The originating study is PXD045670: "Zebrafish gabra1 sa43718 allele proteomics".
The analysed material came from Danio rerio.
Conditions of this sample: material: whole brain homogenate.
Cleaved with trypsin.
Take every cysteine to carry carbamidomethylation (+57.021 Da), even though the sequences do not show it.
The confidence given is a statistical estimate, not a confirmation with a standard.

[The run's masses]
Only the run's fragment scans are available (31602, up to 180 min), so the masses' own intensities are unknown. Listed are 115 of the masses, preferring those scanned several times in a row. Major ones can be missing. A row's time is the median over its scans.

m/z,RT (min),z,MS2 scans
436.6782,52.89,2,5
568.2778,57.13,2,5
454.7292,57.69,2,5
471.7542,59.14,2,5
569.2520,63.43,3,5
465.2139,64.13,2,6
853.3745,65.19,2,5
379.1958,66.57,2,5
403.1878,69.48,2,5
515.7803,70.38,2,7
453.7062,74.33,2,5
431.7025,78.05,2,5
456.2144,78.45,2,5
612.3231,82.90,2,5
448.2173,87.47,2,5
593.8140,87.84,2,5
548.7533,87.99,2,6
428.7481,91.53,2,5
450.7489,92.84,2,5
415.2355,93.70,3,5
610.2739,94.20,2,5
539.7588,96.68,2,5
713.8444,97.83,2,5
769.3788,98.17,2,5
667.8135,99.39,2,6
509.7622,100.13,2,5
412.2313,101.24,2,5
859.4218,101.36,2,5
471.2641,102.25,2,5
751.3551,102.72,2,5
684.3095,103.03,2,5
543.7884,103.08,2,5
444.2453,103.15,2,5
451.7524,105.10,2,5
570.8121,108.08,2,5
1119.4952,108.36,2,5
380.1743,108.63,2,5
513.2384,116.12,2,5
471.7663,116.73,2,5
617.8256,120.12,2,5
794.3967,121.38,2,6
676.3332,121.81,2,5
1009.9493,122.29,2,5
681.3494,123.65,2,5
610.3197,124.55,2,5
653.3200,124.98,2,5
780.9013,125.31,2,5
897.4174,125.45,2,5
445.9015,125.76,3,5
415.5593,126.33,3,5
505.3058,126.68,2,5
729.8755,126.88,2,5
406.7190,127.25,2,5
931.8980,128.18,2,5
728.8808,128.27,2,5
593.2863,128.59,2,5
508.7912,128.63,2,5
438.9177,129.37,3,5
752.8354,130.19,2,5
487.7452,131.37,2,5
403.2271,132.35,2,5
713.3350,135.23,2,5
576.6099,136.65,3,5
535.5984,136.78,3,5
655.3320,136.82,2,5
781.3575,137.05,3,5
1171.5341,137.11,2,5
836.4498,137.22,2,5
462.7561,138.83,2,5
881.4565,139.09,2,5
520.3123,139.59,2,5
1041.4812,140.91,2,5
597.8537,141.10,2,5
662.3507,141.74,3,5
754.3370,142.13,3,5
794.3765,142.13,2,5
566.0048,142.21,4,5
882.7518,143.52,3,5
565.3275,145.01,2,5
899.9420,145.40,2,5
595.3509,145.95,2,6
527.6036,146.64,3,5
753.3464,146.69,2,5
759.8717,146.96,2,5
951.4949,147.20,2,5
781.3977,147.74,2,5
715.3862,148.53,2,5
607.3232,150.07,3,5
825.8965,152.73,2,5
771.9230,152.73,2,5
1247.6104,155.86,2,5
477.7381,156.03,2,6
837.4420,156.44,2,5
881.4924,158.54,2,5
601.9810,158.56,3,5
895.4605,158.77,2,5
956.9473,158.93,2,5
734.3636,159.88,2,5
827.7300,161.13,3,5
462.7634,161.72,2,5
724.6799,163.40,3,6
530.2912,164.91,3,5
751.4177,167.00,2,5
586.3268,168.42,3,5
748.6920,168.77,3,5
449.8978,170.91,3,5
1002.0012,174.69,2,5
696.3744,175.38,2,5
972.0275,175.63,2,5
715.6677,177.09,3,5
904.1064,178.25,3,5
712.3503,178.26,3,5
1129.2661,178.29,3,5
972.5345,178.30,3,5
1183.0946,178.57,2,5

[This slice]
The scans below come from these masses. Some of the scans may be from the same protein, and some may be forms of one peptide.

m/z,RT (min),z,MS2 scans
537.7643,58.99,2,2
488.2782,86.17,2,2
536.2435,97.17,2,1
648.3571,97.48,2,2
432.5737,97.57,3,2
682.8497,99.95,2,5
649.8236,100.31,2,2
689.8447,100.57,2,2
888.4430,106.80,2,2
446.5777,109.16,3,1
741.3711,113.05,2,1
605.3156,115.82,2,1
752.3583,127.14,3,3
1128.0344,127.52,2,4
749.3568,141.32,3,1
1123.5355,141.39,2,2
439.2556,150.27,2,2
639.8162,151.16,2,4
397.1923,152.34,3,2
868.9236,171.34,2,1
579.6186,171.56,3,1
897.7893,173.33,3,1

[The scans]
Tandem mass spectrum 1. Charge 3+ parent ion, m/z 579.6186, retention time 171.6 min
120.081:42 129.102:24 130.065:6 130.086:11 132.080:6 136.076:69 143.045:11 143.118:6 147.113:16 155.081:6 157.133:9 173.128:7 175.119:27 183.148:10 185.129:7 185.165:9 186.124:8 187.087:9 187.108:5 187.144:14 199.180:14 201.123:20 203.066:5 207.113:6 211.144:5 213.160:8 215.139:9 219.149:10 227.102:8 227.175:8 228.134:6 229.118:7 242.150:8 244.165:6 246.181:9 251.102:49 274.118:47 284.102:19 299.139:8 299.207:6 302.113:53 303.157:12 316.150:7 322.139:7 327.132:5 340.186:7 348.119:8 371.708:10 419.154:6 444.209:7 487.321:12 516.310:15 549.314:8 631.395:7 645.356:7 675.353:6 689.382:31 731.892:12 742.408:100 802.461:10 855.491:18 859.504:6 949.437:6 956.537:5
Annotated peaks:
y1 +K 147.113
y2 +V 246.181
y4 +LQ 487.321
y4 2+ 244.165
y6 +SD 689.382
y7 +I 802.461
y1-H2O 129.102
y1-NH3 130.086
y9-H2O 956.537
b3-H2O 348.119
b4-H2O 419.154
a2 251.102
int ISD 316.150
int YSA 322.139
int SDLQ 444.209
imm. Y 136.076
Peptide call: DYSAYYATISDLQVK [90%]
From: a variant or close relative of Type I cytokeratin (cyt1, Q9PWD8)
Another precursor seems to contribute: DWLPELVER/2 at m/z 578.80, with y1 175.119, b2 302.113, y4 516.310, y5 645.356, y6 742.408, y7 855.491

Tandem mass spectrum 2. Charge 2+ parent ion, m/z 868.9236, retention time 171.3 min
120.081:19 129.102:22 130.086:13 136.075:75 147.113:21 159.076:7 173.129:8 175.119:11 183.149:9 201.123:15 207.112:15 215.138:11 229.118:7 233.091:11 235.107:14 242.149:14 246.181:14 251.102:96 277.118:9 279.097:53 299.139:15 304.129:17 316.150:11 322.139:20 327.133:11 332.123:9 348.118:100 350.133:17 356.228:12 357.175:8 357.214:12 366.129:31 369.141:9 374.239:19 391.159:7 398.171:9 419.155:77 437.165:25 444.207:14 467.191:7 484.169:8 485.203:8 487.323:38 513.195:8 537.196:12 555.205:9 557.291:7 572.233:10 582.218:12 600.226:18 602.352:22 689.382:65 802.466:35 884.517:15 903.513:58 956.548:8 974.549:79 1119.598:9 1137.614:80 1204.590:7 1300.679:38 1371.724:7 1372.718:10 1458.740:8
Same neutral mass as scan 1, at another charge and at about the same time. Shared peaks include that scan's y1, y2, y4, y6 and y7.
Annotated peaks:
y1 +K 147.113
y2 +V 246.181
y3 +Q 374.239
y4 +L 487.323
y5 +D 602.352
y6 +S 689.382
y7 +I 802.466
y8 +T 903.513
y9 +A 974.549
y10 +Y 1137.614
y11 +Y 1300.679
y12 +A 1371.724
y13 +S 1458.740
b2 +DY 279.097
b3 +S 366.129
b4 +A 437.165
b5 +Y 600.226
y1-H2O 129.102
y1-NH3 130.086
y3-H2O 356.228
y3-NH3 357.214
y9-H2O 956.548
y10-H2O 1119.598
b3-H2O 348.118
b4-H2O 419.155
b5-H2O 582.218
a2 251.102
a5 572.233
int SA 159.076
int IS-CO 173.129
int IS 201.123
int AY-CO 207.112
int TI 215.138
int DL 229.118
int AY 235.107
int LQ 242.149
int YY-CO 299.139
int YSA-H2O 304.129
int ISD 316.150
int YSA 322.139
int YY 327.133
int DLQ 357.175
int AYY 398.171
int SDLQ 444.207
int YSAY 485.203
imm. Y 136.075
y12 isotope 1372.718
Peptide call: DYSAYYATISDLQVK [99%]
From: a variant or close relative of Type I cytokeratin (cyt1, Q9PWD8)

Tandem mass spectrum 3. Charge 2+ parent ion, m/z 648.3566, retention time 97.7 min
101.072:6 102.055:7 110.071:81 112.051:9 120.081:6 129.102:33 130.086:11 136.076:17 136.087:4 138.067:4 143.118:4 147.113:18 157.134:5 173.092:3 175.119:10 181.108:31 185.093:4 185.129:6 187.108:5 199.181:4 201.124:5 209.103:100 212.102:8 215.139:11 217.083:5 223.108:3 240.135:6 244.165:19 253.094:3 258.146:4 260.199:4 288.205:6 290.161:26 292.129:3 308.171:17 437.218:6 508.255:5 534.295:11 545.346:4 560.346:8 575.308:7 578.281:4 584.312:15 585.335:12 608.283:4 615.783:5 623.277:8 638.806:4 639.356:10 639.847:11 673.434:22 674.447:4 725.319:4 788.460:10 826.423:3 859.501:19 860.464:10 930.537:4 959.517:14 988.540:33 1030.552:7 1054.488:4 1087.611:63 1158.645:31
Annotated peaks:
y1 +K 147.113
y5 560.346
y6 +I 673.434
y7 +D 788.460
y8 +A 859.501
y9 +E 988.540
y10 +V 1087.611
y11 +A 1158.645
b2 +HA 209.103
b3 +V 308.171
b4 +E 437.218
b5 +A 508.255
b6 +D 623.277
b11 2+ 575.308
y1-H2O 129.102
y1-NH3 130.086
b3-H2O 290.161
a2 181.108
prec-H2O 2+ 639.356
prec-NH3 2+ 639.847
int IS 201.124
int ISG-H2O 240.135
int ISG 258.146
imm. E 102.055
imm. H 110.071
Peptide call: HAVEADISGLRK [99%]
From: a variant or close relative of Type I cytokeratin (cyt1, Q9PWD8)

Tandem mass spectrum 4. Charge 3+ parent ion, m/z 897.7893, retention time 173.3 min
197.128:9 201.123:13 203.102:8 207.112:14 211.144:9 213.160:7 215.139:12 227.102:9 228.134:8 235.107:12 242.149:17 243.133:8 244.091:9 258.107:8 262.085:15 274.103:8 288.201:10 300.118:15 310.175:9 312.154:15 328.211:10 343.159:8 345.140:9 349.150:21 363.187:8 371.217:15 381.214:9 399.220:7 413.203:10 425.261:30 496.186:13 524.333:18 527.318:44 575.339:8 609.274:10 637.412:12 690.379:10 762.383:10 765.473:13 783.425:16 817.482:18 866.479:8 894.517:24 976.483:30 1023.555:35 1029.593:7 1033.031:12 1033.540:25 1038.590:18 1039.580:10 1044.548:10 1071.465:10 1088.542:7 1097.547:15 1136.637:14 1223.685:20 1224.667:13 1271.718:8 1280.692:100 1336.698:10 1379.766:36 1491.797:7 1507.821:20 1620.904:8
Annotated peaks:
y2 +LR 288.201
y3 +H 425.261
y4 +V 524.333
y5 +L 637.412
y6 +Q 765.473
y7 +E 894.517
y8 +E 1023.555
y9 +L 1136.637
y10 +S 1223.685
y11 +G 1280.692
y12 +V 1379.766
y12 2+ 690.379
y13 +Q 1507.821
y14 +L 1620.904
b2 +YA 235.107
b3 +N 349.150
b4 +M(ox) 496.186
b5 +L 609.274
b9 1071.465
y15-NH3 2+ 866.479
y18-H2O 2+ 1033.031
y18-NH3 2+ 1033.540
a2 207.112
int SL 201.123
int LV 213.160
int LE-CO 215.139
int LN 228.134
int QL 242.149
int LE 243.133
int EQ 258.107
int NM(ox) 262.085
Peptide call: YANM(ox)LNGYQLQVGSLEEQLVHLR [99%]
From: a variant or close relative of Type I cytokeratin (cyt1, Q9PWD8)

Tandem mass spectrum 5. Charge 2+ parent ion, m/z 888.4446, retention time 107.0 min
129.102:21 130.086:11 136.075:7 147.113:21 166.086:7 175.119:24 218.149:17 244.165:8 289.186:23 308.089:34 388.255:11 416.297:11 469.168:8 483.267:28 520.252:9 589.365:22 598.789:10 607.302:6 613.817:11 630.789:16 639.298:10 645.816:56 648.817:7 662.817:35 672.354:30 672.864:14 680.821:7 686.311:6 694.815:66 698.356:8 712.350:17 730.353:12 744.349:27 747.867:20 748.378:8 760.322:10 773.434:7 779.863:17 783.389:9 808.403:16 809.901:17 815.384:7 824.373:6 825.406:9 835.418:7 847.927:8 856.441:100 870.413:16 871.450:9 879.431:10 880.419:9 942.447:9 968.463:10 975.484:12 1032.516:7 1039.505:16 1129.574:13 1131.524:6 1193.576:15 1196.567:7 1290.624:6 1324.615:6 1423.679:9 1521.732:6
Annotated peaks:
y1 +K 147.113
y2 +A 218.149
y3 +A 289.186
y4 +V 388.255
y11 2+ 672.354
b8 968.463
b9 +Y 1131.524
b10 2+ +E 630.789
b11 2+ +Q 694.815
b12 2+ +V 744.349
b13 2+ +A 779.863
b14 2+ +A 815.384
y1-H2O 129.102
y1-NH3 130.086
y10-NH3 2+ 607.302
b10-CH4SO 1196.567
prec-CH4SO 2+ 856.441
prec-H2O 2+ 879.431
imm. Y 136.075
Peptide call: VM(ox)ADIREHYEQVAAK [99%]
From: a variant or close relative of Type I cytokeratin (cyt1, Q9PWD8)
Another precursor seems to contribute: EEGGGGPPGPPGTGM(ox)PPGGR/2 at m/z 888.90, with y1 175.119, y5 483.267, y10 942.447, y13 1193.576, y14 1290.624

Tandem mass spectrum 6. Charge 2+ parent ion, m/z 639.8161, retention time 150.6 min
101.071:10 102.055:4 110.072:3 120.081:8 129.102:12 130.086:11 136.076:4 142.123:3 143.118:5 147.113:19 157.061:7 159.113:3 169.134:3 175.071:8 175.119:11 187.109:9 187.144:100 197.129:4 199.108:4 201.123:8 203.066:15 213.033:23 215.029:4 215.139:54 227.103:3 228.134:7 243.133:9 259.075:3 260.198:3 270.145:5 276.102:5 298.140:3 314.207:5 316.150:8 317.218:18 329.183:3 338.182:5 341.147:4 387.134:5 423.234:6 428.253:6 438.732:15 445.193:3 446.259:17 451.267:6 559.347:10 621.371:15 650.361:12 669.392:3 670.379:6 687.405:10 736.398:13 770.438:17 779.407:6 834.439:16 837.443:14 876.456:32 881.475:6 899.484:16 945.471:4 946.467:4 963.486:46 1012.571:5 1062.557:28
Annotated peaks:
y1 +K 147.113
y2 +L 260.198
y3 +G 317.218
y4 +E 446.259
y5 +I 559.347
y6 +Q 687.405
y7 +M(ox) 834.439
y8 +E 963.486
b2 +SD 203.066
b3 +L 316.150
b4 +E 445.193
y1-H2O 129.102
y1-NH3 130.086
y4-H2O 428.253
y6-H2O 669.392
y6-NH3 670.379
y7-CH4SO 770.438
y8-CH4SO 899.484
y8-H2O 945.471
y9-CH4SO 1012.571
b3-H2O 298.140
a2 175.071
imm. Q 101.071
imm. E 102.055
y8-H2O isotope 946.467
Peptide call: SDLEM(ox)QIEGLK [99%]
From: a variant or close relative of Type I cytokeratin (cyt1, Q9PWD8)
Another precursor seems to contribute: TIVSPENITFR/2 at m/z 638.85, with y1 175.119, b2 215.139, b3 314.207, y3 423.234, y5 650.361, y6 779.407, y7 876.456, y9 1062.557

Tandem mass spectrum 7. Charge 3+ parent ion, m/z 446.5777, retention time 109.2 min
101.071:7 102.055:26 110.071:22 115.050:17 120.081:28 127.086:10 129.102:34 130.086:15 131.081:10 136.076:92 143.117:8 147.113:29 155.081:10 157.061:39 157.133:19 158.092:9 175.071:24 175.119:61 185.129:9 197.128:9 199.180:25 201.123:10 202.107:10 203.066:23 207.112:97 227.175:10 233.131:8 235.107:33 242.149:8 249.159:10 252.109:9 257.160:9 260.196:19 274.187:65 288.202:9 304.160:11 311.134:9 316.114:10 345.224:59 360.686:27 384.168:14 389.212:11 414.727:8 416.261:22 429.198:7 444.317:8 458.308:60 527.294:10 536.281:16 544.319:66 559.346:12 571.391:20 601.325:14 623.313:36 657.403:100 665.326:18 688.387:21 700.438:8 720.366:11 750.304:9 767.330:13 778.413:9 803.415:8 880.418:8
Annotated peaks:
y1 +R 175.119
y2 +V 274.187
y3 +A 345.224
y4 +L 458.308
y5 +L 571.391
y6 +E 700.438
b6 767.330
b6 2+ 384.168
b7 +L 880.418
y1-NH3 158.092
y2-NH3 257.160
b5-NH3 2+ 311.134
b6-NH3 750.304
imm. E 102.055
imm. H 110.071
Peptide call: KNHEEELLAVR [99%]
From: a variant or close relative of Type I cytokeratin (cyt1, Q9PWD8)

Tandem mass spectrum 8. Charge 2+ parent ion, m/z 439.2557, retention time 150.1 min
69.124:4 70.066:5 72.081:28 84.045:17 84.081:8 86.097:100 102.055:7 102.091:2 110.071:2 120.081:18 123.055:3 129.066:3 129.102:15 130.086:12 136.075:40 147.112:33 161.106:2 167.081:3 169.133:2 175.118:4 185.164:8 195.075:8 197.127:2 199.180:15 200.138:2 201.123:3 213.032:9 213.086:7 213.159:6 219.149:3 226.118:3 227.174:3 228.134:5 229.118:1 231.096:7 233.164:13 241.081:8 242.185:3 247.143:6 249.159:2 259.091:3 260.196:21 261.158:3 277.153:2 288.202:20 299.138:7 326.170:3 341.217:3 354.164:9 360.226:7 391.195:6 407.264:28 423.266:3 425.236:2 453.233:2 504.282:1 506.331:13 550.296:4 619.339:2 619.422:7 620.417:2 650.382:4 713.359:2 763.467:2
Annotated peaks:
y1 +K 147.112
y2 +L 260.196
y3 +F 407.264
y4 +V 506.331
b2 +EE 259.091
y1-H2O 129.102
y1-NH3 130.086
y2-H2O 242.185
b2-H2O 241.081
b3-H2O 354.164
b4-H2O 453.233
a1 102.055
a2 231.096
int LV-CO 185.164
int LV 213.159
int VF-CO 219.149
int FL-CO 233.164
int VF 247.143
int FL 261.158
int LVF 360.226
imm. V 72.081
imm. E-H2O 84.045
imm. K-NH3 84.081
imm. L/I 86.097
imm. F 120.081
Peptide call: EELVFLK [99%]
From: a variant or close relative of Type I cytokeratin (cyt1, Q9PWD8)

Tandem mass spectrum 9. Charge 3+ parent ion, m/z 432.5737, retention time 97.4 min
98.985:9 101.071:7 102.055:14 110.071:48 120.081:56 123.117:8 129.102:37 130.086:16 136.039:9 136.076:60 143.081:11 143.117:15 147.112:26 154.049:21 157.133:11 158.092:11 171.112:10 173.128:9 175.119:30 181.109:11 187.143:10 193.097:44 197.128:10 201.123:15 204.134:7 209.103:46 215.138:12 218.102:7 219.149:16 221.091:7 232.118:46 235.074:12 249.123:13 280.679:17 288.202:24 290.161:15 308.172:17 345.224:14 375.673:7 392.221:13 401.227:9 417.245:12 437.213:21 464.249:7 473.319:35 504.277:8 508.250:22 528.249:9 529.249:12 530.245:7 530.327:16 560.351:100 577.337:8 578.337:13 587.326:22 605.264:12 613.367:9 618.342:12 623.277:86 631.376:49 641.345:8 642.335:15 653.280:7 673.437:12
The same neutral mass as scan 3, at another charge and at about the same time. Recurring here: scan 3's b2, b3, b4, b5, b6, y1, y5 and y6.
Annotated peaks:
y1 +K 147.112
y4 +GLR 473.319
y5 +S 560.351
y5 2+ 280.679
y6 +I 673.437
b2 +HA 209.103
b3 +V 308.172
b4 +E 437.213
b5 +A 508.250
b6 +D 623.277
y1-H2O 129.102
y1-NH3 130.086
b3-H2O 290.161
b6-H2O 605.264
a2 181.109
imm. E 102.055
imm. H 110.071
Peptide call: HAVEADISGLRK [99%]
From: a variant or close relative of Type I cytokeratin (cyt1, Q9PWD8)

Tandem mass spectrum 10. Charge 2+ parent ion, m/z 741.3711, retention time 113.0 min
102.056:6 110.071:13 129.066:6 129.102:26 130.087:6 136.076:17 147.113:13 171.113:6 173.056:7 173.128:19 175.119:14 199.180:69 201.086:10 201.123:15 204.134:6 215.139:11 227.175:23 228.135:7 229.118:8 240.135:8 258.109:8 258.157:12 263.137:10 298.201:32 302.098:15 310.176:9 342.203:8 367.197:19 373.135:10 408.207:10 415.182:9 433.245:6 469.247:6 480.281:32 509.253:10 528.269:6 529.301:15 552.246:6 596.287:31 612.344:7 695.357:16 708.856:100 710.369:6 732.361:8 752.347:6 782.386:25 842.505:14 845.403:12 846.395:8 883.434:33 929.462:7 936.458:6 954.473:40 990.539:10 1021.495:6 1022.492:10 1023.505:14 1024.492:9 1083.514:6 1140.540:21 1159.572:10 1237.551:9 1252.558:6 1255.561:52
Annotated peaks:
y1 +K 147.113
y4 +SSS 408.207
y5 +T 509.253
y6 +S 596.287
y7 +V 695.357
y8 +S 782.386
y9 +T 883.434
y10 +A 954.473
y11 +E 1083.514
y12 +G 1140.540
y13 +D 1255.561
b2 +LL 227.175
b3 +D 342.203
b5 +GE 528.269
y1-H2O 129.102
y1-NH3 130.087
y10-H2O 936.458
y13-H2O 1237.551
a2 199.180
prec-H2O 2+ 732.361
int GEA 258.109
int DGE 302.098
int DGEA 373.135
int LDGE 415.182
imm. E 102.056
Peptide call: LLDGEATSVSTSSSK [99%]
From: a variant or close relative of Type I cytokeratin (cyt1, Q9PWD8)

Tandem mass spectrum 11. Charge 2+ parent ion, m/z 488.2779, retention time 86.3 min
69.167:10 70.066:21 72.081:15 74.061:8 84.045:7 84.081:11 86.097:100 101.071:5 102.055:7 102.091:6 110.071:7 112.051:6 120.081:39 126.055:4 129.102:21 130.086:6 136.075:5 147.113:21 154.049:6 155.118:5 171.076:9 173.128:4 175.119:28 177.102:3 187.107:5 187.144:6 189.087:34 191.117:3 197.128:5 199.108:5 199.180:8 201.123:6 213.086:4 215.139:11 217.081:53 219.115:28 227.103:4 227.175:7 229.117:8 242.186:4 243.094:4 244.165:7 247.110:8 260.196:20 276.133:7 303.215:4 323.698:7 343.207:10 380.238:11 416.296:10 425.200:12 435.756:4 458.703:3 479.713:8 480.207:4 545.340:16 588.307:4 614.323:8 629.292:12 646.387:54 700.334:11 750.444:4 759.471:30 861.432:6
Annotated peaks:
y1 +R 175.119
y2 +K 303.215
y3 +L 416.296
y4 +E 545.340
y5 +T 646.387
y5 2+ 323.698
y6 +I 759.471
y6 2+ 380.238
b2 +SE 217.081
y7-H2O 2+ 435.756
a2 189.087
int IT-CO 187.144
int IT-H2O 197.128
int IT 215.139
int LK 242.186
imm. T 74.061
imm. E-H2O 84.045
imm. K-NH3 84.081
imm. L/I 86.097
imm. E 102.055
Peptide call: SEITELKR [99%]
From: a variant or close relative of Type I cytokeratin (cyt1, Q9PWD8)

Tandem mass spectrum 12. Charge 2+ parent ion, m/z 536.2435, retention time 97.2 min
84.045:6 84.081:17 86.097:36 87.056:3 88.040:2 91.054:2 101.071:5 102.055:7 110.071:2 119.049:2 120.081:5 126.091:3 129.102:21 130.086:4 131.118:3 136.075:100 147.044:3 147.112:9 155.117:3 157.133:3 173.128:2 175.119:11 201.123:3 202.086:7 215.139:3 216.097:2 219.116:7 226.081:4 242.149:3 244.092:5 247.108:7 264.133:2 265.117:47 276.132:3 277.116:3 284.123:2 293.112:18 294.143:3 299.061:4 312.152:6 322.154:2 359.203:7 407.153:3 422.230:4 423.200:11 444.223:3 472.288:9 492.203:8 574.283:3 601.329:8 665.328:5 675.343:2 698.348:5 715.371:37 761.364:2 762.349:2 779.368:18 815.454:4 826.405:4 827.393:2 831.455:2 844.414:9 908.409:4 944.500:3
Annotated peaks:
y1 +R 175.119
y2 +M(ox) 322.154
y3 +T 423.200
y5 +EL 665.328
y6 +N 779.368
y7 +E 908.409
b2 +YE 293.112
b3 +N 407.153
y3-CH4SO 359.203
y4-CH4SO 472.288
y5-CH4SO 601.329
y6-CH4SO 715.371
y6-H2O 761.364
y6-NH3 762.349
y7-CH4SO 844.414
a2 265.117
int LT 215.139
int EN-CO 216.097
int EN-H2O 226.081
int EN 244.092
imm. E-H2O 84.045
imm. L/I 86.097
imm. N 87.056
imm. E 102.055
imm. Y 136.075
Peptide call: YENELTM(ox)R [99%]
From: a variant or close relative of Type I cytokeratin (cyt1, Q9PWD8)

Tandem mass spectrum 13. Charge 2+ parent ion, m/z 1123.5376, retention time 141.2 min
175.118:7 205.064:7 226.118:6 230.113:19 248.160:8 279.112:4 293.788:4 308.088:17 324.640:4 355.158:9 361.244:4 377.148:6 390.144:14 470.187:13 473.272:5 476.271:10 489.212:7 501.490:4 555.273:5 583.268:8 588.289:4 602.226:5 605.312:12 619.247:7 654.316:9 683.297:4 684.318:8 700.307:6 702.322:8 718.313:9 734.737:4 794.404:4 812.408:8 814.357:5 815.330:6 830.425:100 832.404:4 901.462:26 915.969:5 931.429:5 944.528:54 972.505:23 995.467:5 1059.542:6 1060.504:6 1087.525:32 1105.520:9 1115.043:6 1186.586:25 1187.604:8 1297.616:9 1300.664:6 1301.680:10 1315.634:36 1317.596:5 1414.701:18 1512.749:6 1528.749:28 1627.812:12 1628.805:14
Annotated peaks:
y2 +TK 248.160
y3 +L 361.244
y4 +D 476.271
y5 +E 605.312
y7 +PQ 830.425
y8 +A 901.462
y9 +A 972.505
y10 +D 1087.525
y11 +V 1186.586
y12 +E 1315.634
y13 +V 1414.701
y14 +N 1528.749
y15 +V 1627.812
b2 +TQ 230.113
b3 +M(ox) 377.148
b6 +GGQ 619.247
b7 +V 718.313
b9 +NV 931.429
y5-NH3 588.289
y7-H2O 812.408
y12-H2O 1297.616
b6-NH3 602.226
b7-CH4SO 654.316
b7-H2O 700.307
b8-H2O 814.357
b8-NH3 815.330
int M(ox)G 205.064
int PQ 226.118
int PQE 355.158
int QM(ox)GG 390.144
int PQED 470.187
int PQEDL 583.268
int PQEDLT 684.318
y15 isotope 1628.805
Peptide call: TQM(ox)GGQVNVEVDAAPQEDLTK [99%]
From: a variant or close relative of Type I cytokeratin (cyt1, Q9PWD8)

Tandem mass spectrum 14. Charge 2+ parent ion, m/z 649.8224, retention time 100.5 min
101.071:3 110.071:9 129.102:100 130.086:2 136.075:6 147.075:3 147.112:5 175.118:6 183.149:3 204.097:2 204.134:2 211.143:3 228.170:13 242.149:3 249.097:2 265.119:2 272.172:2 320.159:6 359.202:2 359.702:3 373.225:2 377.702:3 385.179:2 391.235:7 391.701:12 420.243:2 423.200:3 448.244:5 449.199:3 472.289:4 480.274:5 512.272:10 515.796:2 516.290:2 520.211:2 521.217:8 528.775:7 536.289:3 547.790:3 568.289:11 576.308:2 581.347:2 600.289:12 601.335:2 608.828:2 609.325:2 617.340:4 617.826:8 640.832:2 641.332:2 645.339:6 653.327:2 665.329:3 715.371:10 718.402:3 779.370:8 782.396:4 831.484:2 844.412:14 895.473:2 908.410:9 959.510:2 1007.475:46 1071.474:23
Relative to scan 12, the neutral mass is about 227.16 Da heavier. The peaks in common include scan 12's y1, y3, y5, y6 and y7.
Annotated peaks:
y1 +R 175.118
y3 +TM(ox) 423.200
y4 +L 536.289
y5 +E 665.329
y6 +N 779.370
y7 +E 908.410
y8 +Y 1071.474
y9 2+ +K 600.289
b2 +VK 228.170
b3 +Y 391.235
y3-CH4SO 359.202
y4-CH4SO 472.289
y6-CH4SO 715.371
y7-CH4SO 844.412
y8-CH4SO 1007.475
y9-CH4SO 2+ 568.289
b2-NH3 211.143
b3-H2O 373.225
prec-CH4SO 2+ 617.826
imm. Y 136.075
Peptide call: VKYENELTM(ox)R [99%]
From: a variant or close relative of Type I cytokeratin (cyt1, Q9PWD8)

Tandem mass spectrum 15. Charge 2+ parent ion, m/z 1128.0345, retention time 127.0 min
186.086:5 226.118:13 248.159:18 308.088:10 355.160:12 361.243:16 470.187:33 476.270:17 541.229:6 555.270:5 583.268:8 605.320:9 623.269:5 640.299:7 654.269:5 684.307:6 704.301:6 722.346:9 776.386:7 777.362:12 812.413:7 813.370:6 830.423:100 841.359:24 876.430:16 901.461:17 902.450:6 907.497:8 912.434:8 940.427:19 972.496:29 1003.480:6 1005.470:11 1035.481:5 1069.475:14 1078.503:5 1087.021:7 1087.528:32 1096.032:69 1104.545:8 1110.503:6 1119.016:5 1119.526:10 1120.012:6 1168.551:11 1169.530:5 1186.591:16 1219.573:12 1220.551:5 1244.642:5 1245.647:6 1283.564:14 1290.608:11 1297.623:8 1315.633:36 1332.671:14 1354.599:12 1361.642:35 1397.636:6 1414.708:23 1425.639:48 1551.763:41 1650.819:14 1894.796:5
Annotated peaks:
y2 +TK 248.159
y3 +L 361.243
y4 +D 476.270
y7 +PQE 830.423
y8 +A 901.461
y9 +A 972.496
y10 +D 1087.528
y11 +V 1186.591
y12 +E 1315.633
y13 +V 1414.708
y14 +H 1551.763
y14 2+ 776.386
y15 +V 1650.819
y19 2+ 1035.481
b2 +GQ 186.086
b7 704.301
b8 +H 841.359
b9 +V 940.427
b10 +E 1069.475
b12 +VD 1283.564
b13 +A 1354.599
b14 +A 1425.639
y7-H2O 812.413
y12-H2O 1297.623
b7-CH4SO 640.299
b8-CH4SO 777.362
b9-CH4SO 876.430
b10-CH4SO 1005.470
b11-CH4SO 1104.545
b12-CH4SO 1219.573
b13-CH4SO 1290.608
b14-CH4SO 1361.642
a9 912.434
a14 1397.636
prec-CH4SO 2+ 1096.032
prec-H2O 2+ 1119.016
prec-NH3 2+ 1119.526
int PQ 226.118
int PQE 355.160
int PQED 470.187
int PQEDL 583.268
Peptide call: GQM(ox)SGQVHVEVDAAPQEDLTK [99%]
From: a variant or close relative of Type I cytokeratin (cyt1, Q9PWD8)

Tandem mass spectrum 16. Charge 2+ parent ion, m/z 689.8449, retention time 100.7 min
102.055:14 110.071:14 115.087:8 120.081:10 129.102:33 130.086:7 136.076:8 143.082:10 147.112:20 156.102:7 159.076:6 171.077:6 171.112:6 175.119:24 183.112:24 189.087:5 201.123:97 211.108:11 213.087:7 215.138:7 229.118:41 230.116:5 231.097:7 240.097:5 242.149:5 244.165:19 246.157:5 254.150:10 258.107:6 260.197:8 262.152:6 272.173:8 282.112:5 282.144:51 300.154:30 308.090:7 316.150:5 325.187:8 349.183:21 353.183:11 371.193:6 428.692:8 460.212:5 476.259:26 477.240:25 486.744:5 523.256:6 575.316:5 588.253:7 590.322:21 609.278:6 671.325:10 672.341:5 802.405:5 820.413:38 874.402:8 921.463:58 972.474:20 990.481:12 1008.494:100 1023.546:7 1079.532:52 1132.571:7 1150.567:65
Annotated peaks:
y1 +R 175.119
y2 +S 262.152
y3 +S 349.183
y4 +Q 477.240
y5 +L 590.322
y7 +ET 820.413
y8 +T 921.463
y9 +S 1008.494
y10 +A 1079.532
y11 +A 1150.567
b2 +EV 229.118
b3 +A 300.154
b4 +A 371.193
y4-NH3 460.212
y7-H2O 802.405
y9-H2O 990.481
b2-H2O 211.108
b3-H2O 282.144
b4-H2O 353.183
a1 102.055
a2 201.123
int AA-CO 115.087
int AA 143.082
int AS 159.076
int ST-H2O 171.077
int VA 171.112
int ST 189.087
int TE-H2O 213.087
int TL 215.138
int TE 231.097
int LQ 242.149
Peptide call: EVAASTETLQSSR [99%]
From: a variant or close relative of Type I cytokeratin (cyt1, Q9PWD8)

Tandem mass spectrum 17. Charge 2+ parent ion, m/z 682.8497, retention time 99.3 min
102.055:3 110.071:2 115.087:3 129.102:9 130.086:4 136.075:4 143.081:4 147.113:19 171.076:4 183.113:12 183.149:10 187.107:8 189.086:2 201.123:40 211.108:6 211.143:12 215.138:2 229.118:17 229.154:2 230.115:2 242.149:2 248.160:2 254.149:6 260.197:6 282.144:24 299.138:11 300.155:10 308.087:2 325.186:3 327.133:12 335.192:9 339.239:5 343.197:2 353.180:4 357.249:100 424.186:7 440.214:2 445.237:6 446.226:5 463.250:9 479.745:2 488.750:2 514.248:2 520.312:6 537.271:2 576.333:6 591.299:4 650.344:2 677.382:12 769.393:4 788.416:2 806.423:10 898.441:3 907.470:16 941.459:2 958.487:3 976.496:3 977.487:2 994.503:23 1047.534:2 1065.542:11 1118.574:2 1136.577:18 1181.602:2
Annotated peaks:
y1 +K 147.113
y2 +T 248.160
y3 +S 335.192
y4 +Q 463.250
y5 +L 576.333
y6 +T 677.382
y7 +E 806.423
y8 +T 907.470
y9 +S 994.503
y10 +A 1065.542
y11 +A 1136.577
b2 +EV 229.118
b3 +A 300.155
y1-H2O 129.102
y1-NH3 130.086
y4-H2O 445.237
y4-NH3 446.226
y7-H2O 788.416
y9-H2O 976.496
y9-H2O 2+ 488.750
y10-H2O 1047.534
y11-H2O 1118.574
b2-H2O 211.108
b3-H2O 282.144
b4-H2O 353.180
b5-H2O 440.214
a1 102.055
a2 201.123
int AA-CO 115.087
int AA 143.081
int ST-H2O 171.076
int ST 189.086
int TL 215.138
int AAS 230.115
int LQ 242.149
int TLQ-H2O 325.186
int TLQ 343.197
Peptide call: EVAASTETLQSTK [99%]
From: a variant or close relative of Type I cytokeratin (cyt1, Q9PWD8)

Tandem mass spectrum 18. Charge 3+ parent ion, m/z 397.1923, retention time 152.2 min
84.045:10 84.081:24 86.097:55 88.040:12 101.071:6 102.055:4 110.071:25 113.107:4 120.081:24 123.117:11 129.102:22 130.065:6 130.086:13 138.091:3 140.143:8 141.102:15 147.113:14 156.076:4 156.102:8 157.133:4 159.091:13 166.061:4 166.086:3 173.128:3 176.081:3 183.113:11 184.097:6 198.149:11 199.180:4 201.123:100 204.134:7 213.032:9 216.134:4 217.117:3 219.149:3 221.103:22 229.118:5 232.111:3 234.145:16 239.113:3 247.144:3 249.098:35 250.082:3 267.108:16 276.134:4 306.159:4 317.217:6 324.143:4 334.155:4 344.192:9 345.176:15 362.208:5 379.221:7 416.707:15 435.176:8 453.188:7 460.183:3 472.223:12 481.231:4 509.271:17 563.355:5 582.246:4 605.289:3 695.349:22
Annotated peaks:
y1 +K 147.113
y2 +S 234.145
y4 +FQ 509.271
y5 +W 695.349
y6 2+ +H 416.707
y7 2+ +E 481.231
b2 +DL 229.118
y1-H2O 129.102
y1-NH3 130.086
y2-H2O 216.134
y2-NH3 217.117
y3-H2O 344.192
y3-NH3 345.176
y7-H2O 2+ 472.223
a1 88.040
a2 201.123
int EH-CO 239.113
int EH-H2O 249.098
int EH 267.108
int FQ 276.134
int WF-CO 306.159
int HW 324.143
int WF 334.155
int EHW-H2O 435.176
int EHW 453.188
imm. E-H2O 84.045
imm. K-NH3 84.081
imm. L/I 86.097
imm. Q 101.071
imm. E 102.055
imm. H 110.071
imm. F 120.081
imm. W 159.091
Peptide call: DLEHWFQSK [99%]
From: a variant or close relative of Type I cytokeratin (cyt1, Q9PWD8)

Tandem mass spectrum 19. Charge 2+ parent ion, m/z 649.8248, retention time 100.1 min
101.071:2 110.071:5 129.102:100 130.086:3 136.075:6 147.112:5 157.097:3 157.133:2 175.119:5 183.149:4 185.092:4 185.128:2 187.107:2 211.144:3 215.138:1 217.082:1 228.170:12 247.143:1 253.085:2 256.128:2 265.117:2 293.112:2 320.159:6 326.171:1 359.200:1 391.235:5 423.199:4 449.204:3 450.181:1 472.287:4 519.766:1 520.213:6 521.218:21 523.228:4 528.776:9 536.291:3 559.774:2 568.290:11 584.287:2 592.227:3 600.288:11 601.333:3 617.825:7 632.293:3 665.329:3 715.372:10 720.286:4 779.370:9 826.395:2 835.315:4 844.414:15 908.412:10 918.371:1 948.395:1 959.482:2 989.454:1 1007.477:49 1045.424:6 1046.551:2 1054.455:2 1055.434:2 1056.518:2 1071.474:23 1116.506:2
The same precursor as scan 14 and at about the same time. Shared peaks include scan 14's b3, y1, y3, y5, y6, y7, y8 and y9 2+.
Annotated peaks:
y1 +R 175.119
y3 +TM(ox) 423.199
y5 +EL 665.329
y6 +N 779.370
y7 +E 908.412
y8 +Y 1071.474
y9 2+ +K 600.288
b2 +VK 228.170
b3 +Y 391.235
y3-CH4SO 359.200
y4-CH4SO 472.287
y5-CH4SO 601.333
y6-CH4SO 715.372
y7-CH4SO 844.414
y8-CH4SO 1007.477
y8-NH3 1054.455
y9-CH4SO 2+ 568.290
b2-NH3 211.144
b8-H2O 959.482
prec-CH4SO 2+ 617.825
imm. Y 136.075
Peptide call: VKYENELTM(ox)R [99%]
From: a variant or close relative of Type I cytokeratin (cyt1, Q9PWD8)
Another precursor seems to contribute: SPAPLDQPCCR/2 at m/z 650.79, with b2 185.092, b3 256.128, y4 592.227, y5 720.286, y6 835.315, y7 948.395

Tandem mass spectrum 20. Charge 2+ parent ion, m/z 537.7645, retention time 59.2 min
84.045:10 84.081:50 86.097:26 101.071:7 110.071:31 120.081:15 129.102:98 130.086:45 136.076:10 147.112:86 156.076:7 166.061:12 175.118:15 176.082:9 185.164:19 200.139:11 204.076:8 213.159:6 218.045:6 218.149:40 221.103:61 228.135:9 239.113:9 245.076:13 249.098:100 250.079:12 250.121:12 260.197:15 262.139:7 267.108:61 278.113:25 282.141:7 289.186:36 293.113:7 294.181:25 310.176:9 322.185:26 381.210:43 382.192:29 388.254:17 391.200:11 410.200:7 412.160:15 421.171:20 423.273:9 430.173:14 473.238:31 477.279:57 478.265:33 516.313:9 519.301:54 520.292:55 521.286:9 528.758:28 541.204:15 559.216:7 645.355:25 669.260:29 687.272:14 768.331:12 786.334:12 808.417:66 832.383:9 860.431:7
Relative to scan 5, the neutral mass is about 701.36 Da lighter. The peaks in common include scan 5's y1, y2, y3 and y4. Moved by the same mass: scan 5's b8 to 267.108 (b2 here), b9 to 430.173 (b3 here).
Annotated peaks:
y1 +K 147.112
y2 +A 218.149
y3 +A 289.186
y4 +V 388.254
y5 +Q 516.313
y6 +E 645.355
y7 +Y 808.417
y8 2+ +H 473.238
b2 +EH 267.108
b3 +Y 430.173
b4 +E 559.216
b5 +Q 687.272
b6 +V 786.334
y1-H2O 129.102
y1-NH3 130.086
y2-H2O 200.139
b2-H2O 249.098
b3-H2O 412.160
b4-H2O 541.204
b5-H2O 669.260
b6-H2O 768.331
a2 239.113
prec-H2O 2+ 528.758
int QV 228.135
int YE 293.113
int YEQ 421.171
imm. E-H2O 84.045
imm. K-NH3 84.081
imm. Q 101.071
imm. H 110.071
imm. Y 136.076
Peptide call: EHYEQVAAK [99%]
From: a variant or close relative of Type I cytokeratin (cyt1, Q9PWD8)

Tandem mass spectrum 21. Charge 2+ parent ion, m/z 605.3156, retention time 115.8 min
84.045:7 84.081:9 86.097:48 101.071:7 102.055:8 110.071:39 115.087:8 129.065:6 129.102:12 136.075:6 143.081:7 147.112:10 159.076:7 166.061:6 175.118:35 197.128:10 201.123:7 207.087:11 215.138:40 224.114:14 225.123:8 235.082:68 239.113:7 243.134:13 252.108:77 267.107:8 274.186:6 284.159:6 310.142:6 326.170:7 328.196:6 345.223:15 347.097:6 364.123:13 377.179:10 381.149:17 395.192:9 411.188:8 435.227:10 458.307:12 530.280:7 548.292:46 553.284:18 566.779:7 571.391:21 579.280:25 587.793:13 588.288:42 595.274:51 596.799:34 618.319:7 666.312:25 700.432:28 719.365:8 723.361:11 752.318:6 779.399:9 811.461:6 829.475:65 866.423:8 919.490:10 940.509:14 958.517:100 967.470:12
Against scan 7, this peptide measures about 128.09 Da lighter. Recurring here: that scan's y1, y2, y3, y4, y5 and y6. Moved by the same mass: that scan's b7 to 752.318 (b6 here).
Annotated peaks:
y1 +R 175.118
y2 +V 274.186
y3 +A 345.223
y4 +L 458.307
y5 +L 571.391
y6 +E 700.432
y7 +E 829.475
y8 +E 958.517
y9 2+ +H 548.292
b2 +NH 252.108
b3 +E 381.149
b6 +EEL 752.318
y3-NH3 328.196
y7-H2O 811.461
y8-H2O 940.509
b2-NH3 235.082
b3-NH3 364.123
a2 224.114
prec-NH3 2+ 596.799
int EL-CO 215.138
int EL-H2O 225.123
int HE-CO 239.113
int EL 243.134
int HE 267.107
imm. E-H2O 84.045
imm. L/I 86.097
imm. E 102.055
imm. H 110.071
Peptide call: NHEEELLAVR [99%]
From: a variant or close relative of Type I cytokeratin (cyt1, Q9PWD8)

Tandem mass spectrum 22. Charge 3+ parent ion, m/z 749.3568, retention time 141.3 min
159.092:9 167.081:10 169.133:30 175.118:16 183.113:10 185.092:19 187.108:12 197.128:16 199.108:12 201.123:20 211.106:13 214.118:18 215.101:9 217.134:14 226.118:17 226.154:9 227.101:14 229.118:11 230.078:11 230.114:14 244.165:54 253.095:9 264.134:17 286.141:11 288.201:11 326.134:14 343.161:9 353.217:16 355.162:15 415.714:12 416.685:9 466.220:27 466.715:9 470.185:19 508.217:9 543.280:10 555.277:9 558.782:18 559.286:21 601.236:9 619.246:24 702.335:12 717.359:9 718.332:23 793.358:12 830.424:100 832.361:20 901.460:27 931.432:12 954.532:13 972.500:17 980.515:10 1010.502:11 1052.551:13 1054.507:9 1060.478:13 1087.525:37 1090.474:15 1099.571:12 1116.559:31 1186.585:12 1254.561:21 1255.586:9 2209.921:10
The same neutral mass as scan 13, in a different charge state and at about the same time. The peaks in common include that scan's b2, b6, b9, y7, y8, y9, y10 and y11.
Annotated peaks:
y7 830.424
y7 2+ 415.714
y8 +A 901.460
y9 +A 972.500
y10 +D 1087.525
y11 +V 1186.585
b2 +TQ 230.114
b6 619.246
b8 +VN 832.361
b9 +V 931.432
b10 +E 1060.478
b6-H2O 601.236
int VDA 286.141
int NVE 343.161
int PQE 355.162
int PQED 470.185
Peptide call: TQM(ox)GGQVNVEVDAAPQEDLTK [99%]
From: a variant or close relative of Type I cytokeratin (cyt1, Q9PWD8)

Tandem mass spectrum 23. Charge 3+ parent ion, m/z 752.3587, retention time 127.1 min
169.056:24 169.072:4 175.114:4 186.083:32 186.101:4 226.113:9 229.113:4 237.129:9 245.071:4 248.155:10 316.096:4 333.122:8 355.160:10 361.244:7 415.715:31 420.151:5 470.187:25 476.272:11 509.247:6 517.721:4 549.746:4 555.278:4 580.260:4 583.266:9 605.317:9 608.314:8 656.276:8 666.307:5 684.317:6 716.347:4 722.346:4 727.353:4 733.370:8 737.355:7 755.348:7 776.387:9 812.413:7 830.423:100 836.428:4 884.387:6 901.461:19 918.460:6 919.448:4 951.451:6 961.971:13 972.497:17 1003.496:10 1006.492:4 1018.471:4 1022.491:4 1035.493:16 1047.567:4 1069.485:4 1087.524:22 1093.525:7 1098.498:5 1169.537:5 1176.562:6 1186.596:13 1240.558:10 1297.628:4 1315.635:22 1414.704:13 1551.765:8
The same neutral mass as scan 15, at another charge and at about the same time. Shared peaks include scan 15's y9, y10, y11, y12, y13, y14, y14 2+ and y19 2+.
Annotated peaks:
y3 +LTK 361.244
y4 +D 476.272
y5 +E 605.317
y6 +Q 733.370
y7 +P 830.423
y7 2+ 415.715
y8 +A 901.461
y9 +A 972.497
y10 +D 1087.524
y11 +V 1186.596
y12 +E 1315.635
y13 +V 1414.704
y14 +H 1551.765
y14 2+ 776.387
y17 2+ +GQV 918.460
y18 2+ +S 961.971
y19 2+ +M(ox) 1035.493
b3 +GQM(ox) 333.122
b4 +S 420.151
y6-NH3 716.347
y7-H2O 812.413
y12-H2O 1297.628
y19-CH4SO 2+ 1003.496
b3-NH3 316.096
int PQE 355.160
int PQED 470.187
int PQEDLT 684.317
Peptide call: GQM(ox)SGQVHVEVDAAPQEDLTK [99%]
From: a variant or close relative of Type I cytokeratin (cyt1, Q9PWD8)

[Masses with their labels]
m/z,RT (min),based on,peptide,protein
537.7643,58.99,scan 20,EHYEQVAAK,a variant or close relative of cyt1
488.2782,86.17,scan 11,SEITELKR,a variant or close relative of cyt1
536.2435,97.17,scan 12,YENELTM(ox)R,a variant or close relative of cyt1
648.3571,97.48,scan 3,HAVEADISGLRK,a variant or close relative of cyt1
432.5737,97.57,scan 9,HAVEADISGLRK,a variant or close relative of cyt1
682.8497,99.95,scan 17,EVAASTETLQSTK,a variant or close relative of cyt1
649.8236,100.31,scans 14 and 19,VKYENELTM(ox)R,a variant or close relative of cyt1
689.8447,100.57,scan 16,EVAASTETLQSSR,a variant or close relative of cyt1
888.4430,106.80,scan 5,VM(ox)ADIREHYEQVAAK,a variant or close relative of cyt1
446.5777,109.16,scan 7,KNHEEELLAVR,a variant or close relative of cyt1
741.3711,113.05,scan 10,LLDGEATSVSTSSSK,a variant or close relative of cyt1
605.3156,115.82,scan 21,NHEEELLAVR,a variant or close relative of cyt1
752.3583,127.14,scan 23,GQM(ox)SGQVHVEVDAAPQEDLTK,a variant or close relative of cyt1
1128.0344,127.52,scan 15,GQM(ox)SGQVHVEVDAAPQEDLTK,a variant or close relative of cyt1
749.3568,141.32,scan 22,TQM(ox)GGQVNVEVDAAPQEDLTK,a variant or close relative of cyt1
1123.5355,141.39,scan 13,TQM(ox)GGQVNVEVDAAPQEDLTK,a variant or close relative of cyt1
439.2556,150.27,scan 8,EELVFLK,a variant or close relative of cyt1
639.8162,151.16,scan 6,SDLEM(ox)QIEGLK,a variant or close relative of cyt1
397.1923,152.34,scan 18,DLEHWFQSK,a variant or close relative of cyt1
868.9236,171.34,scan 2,DYSAYYATISDLQVK,a variant or close relative of cyt1
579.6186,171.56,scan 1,DYSAYYATISDLQVK,a variant or close relative of cyt1
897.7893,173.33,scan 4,YANM(ox)LNGYQLQVGSLEEQLVHLR,a variant or close relative of cyt1

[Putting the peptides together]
- Scans 1, 2, 3, 4, 5, 6, 7, 8, 9, 10, 11, 12, 13, 14, 15, 16, 17, 18, 19, 20, 21, 22 and 23: 18 peptides of Type I cytokeratin (cyt1, Q9PWD8) or of its close relatives.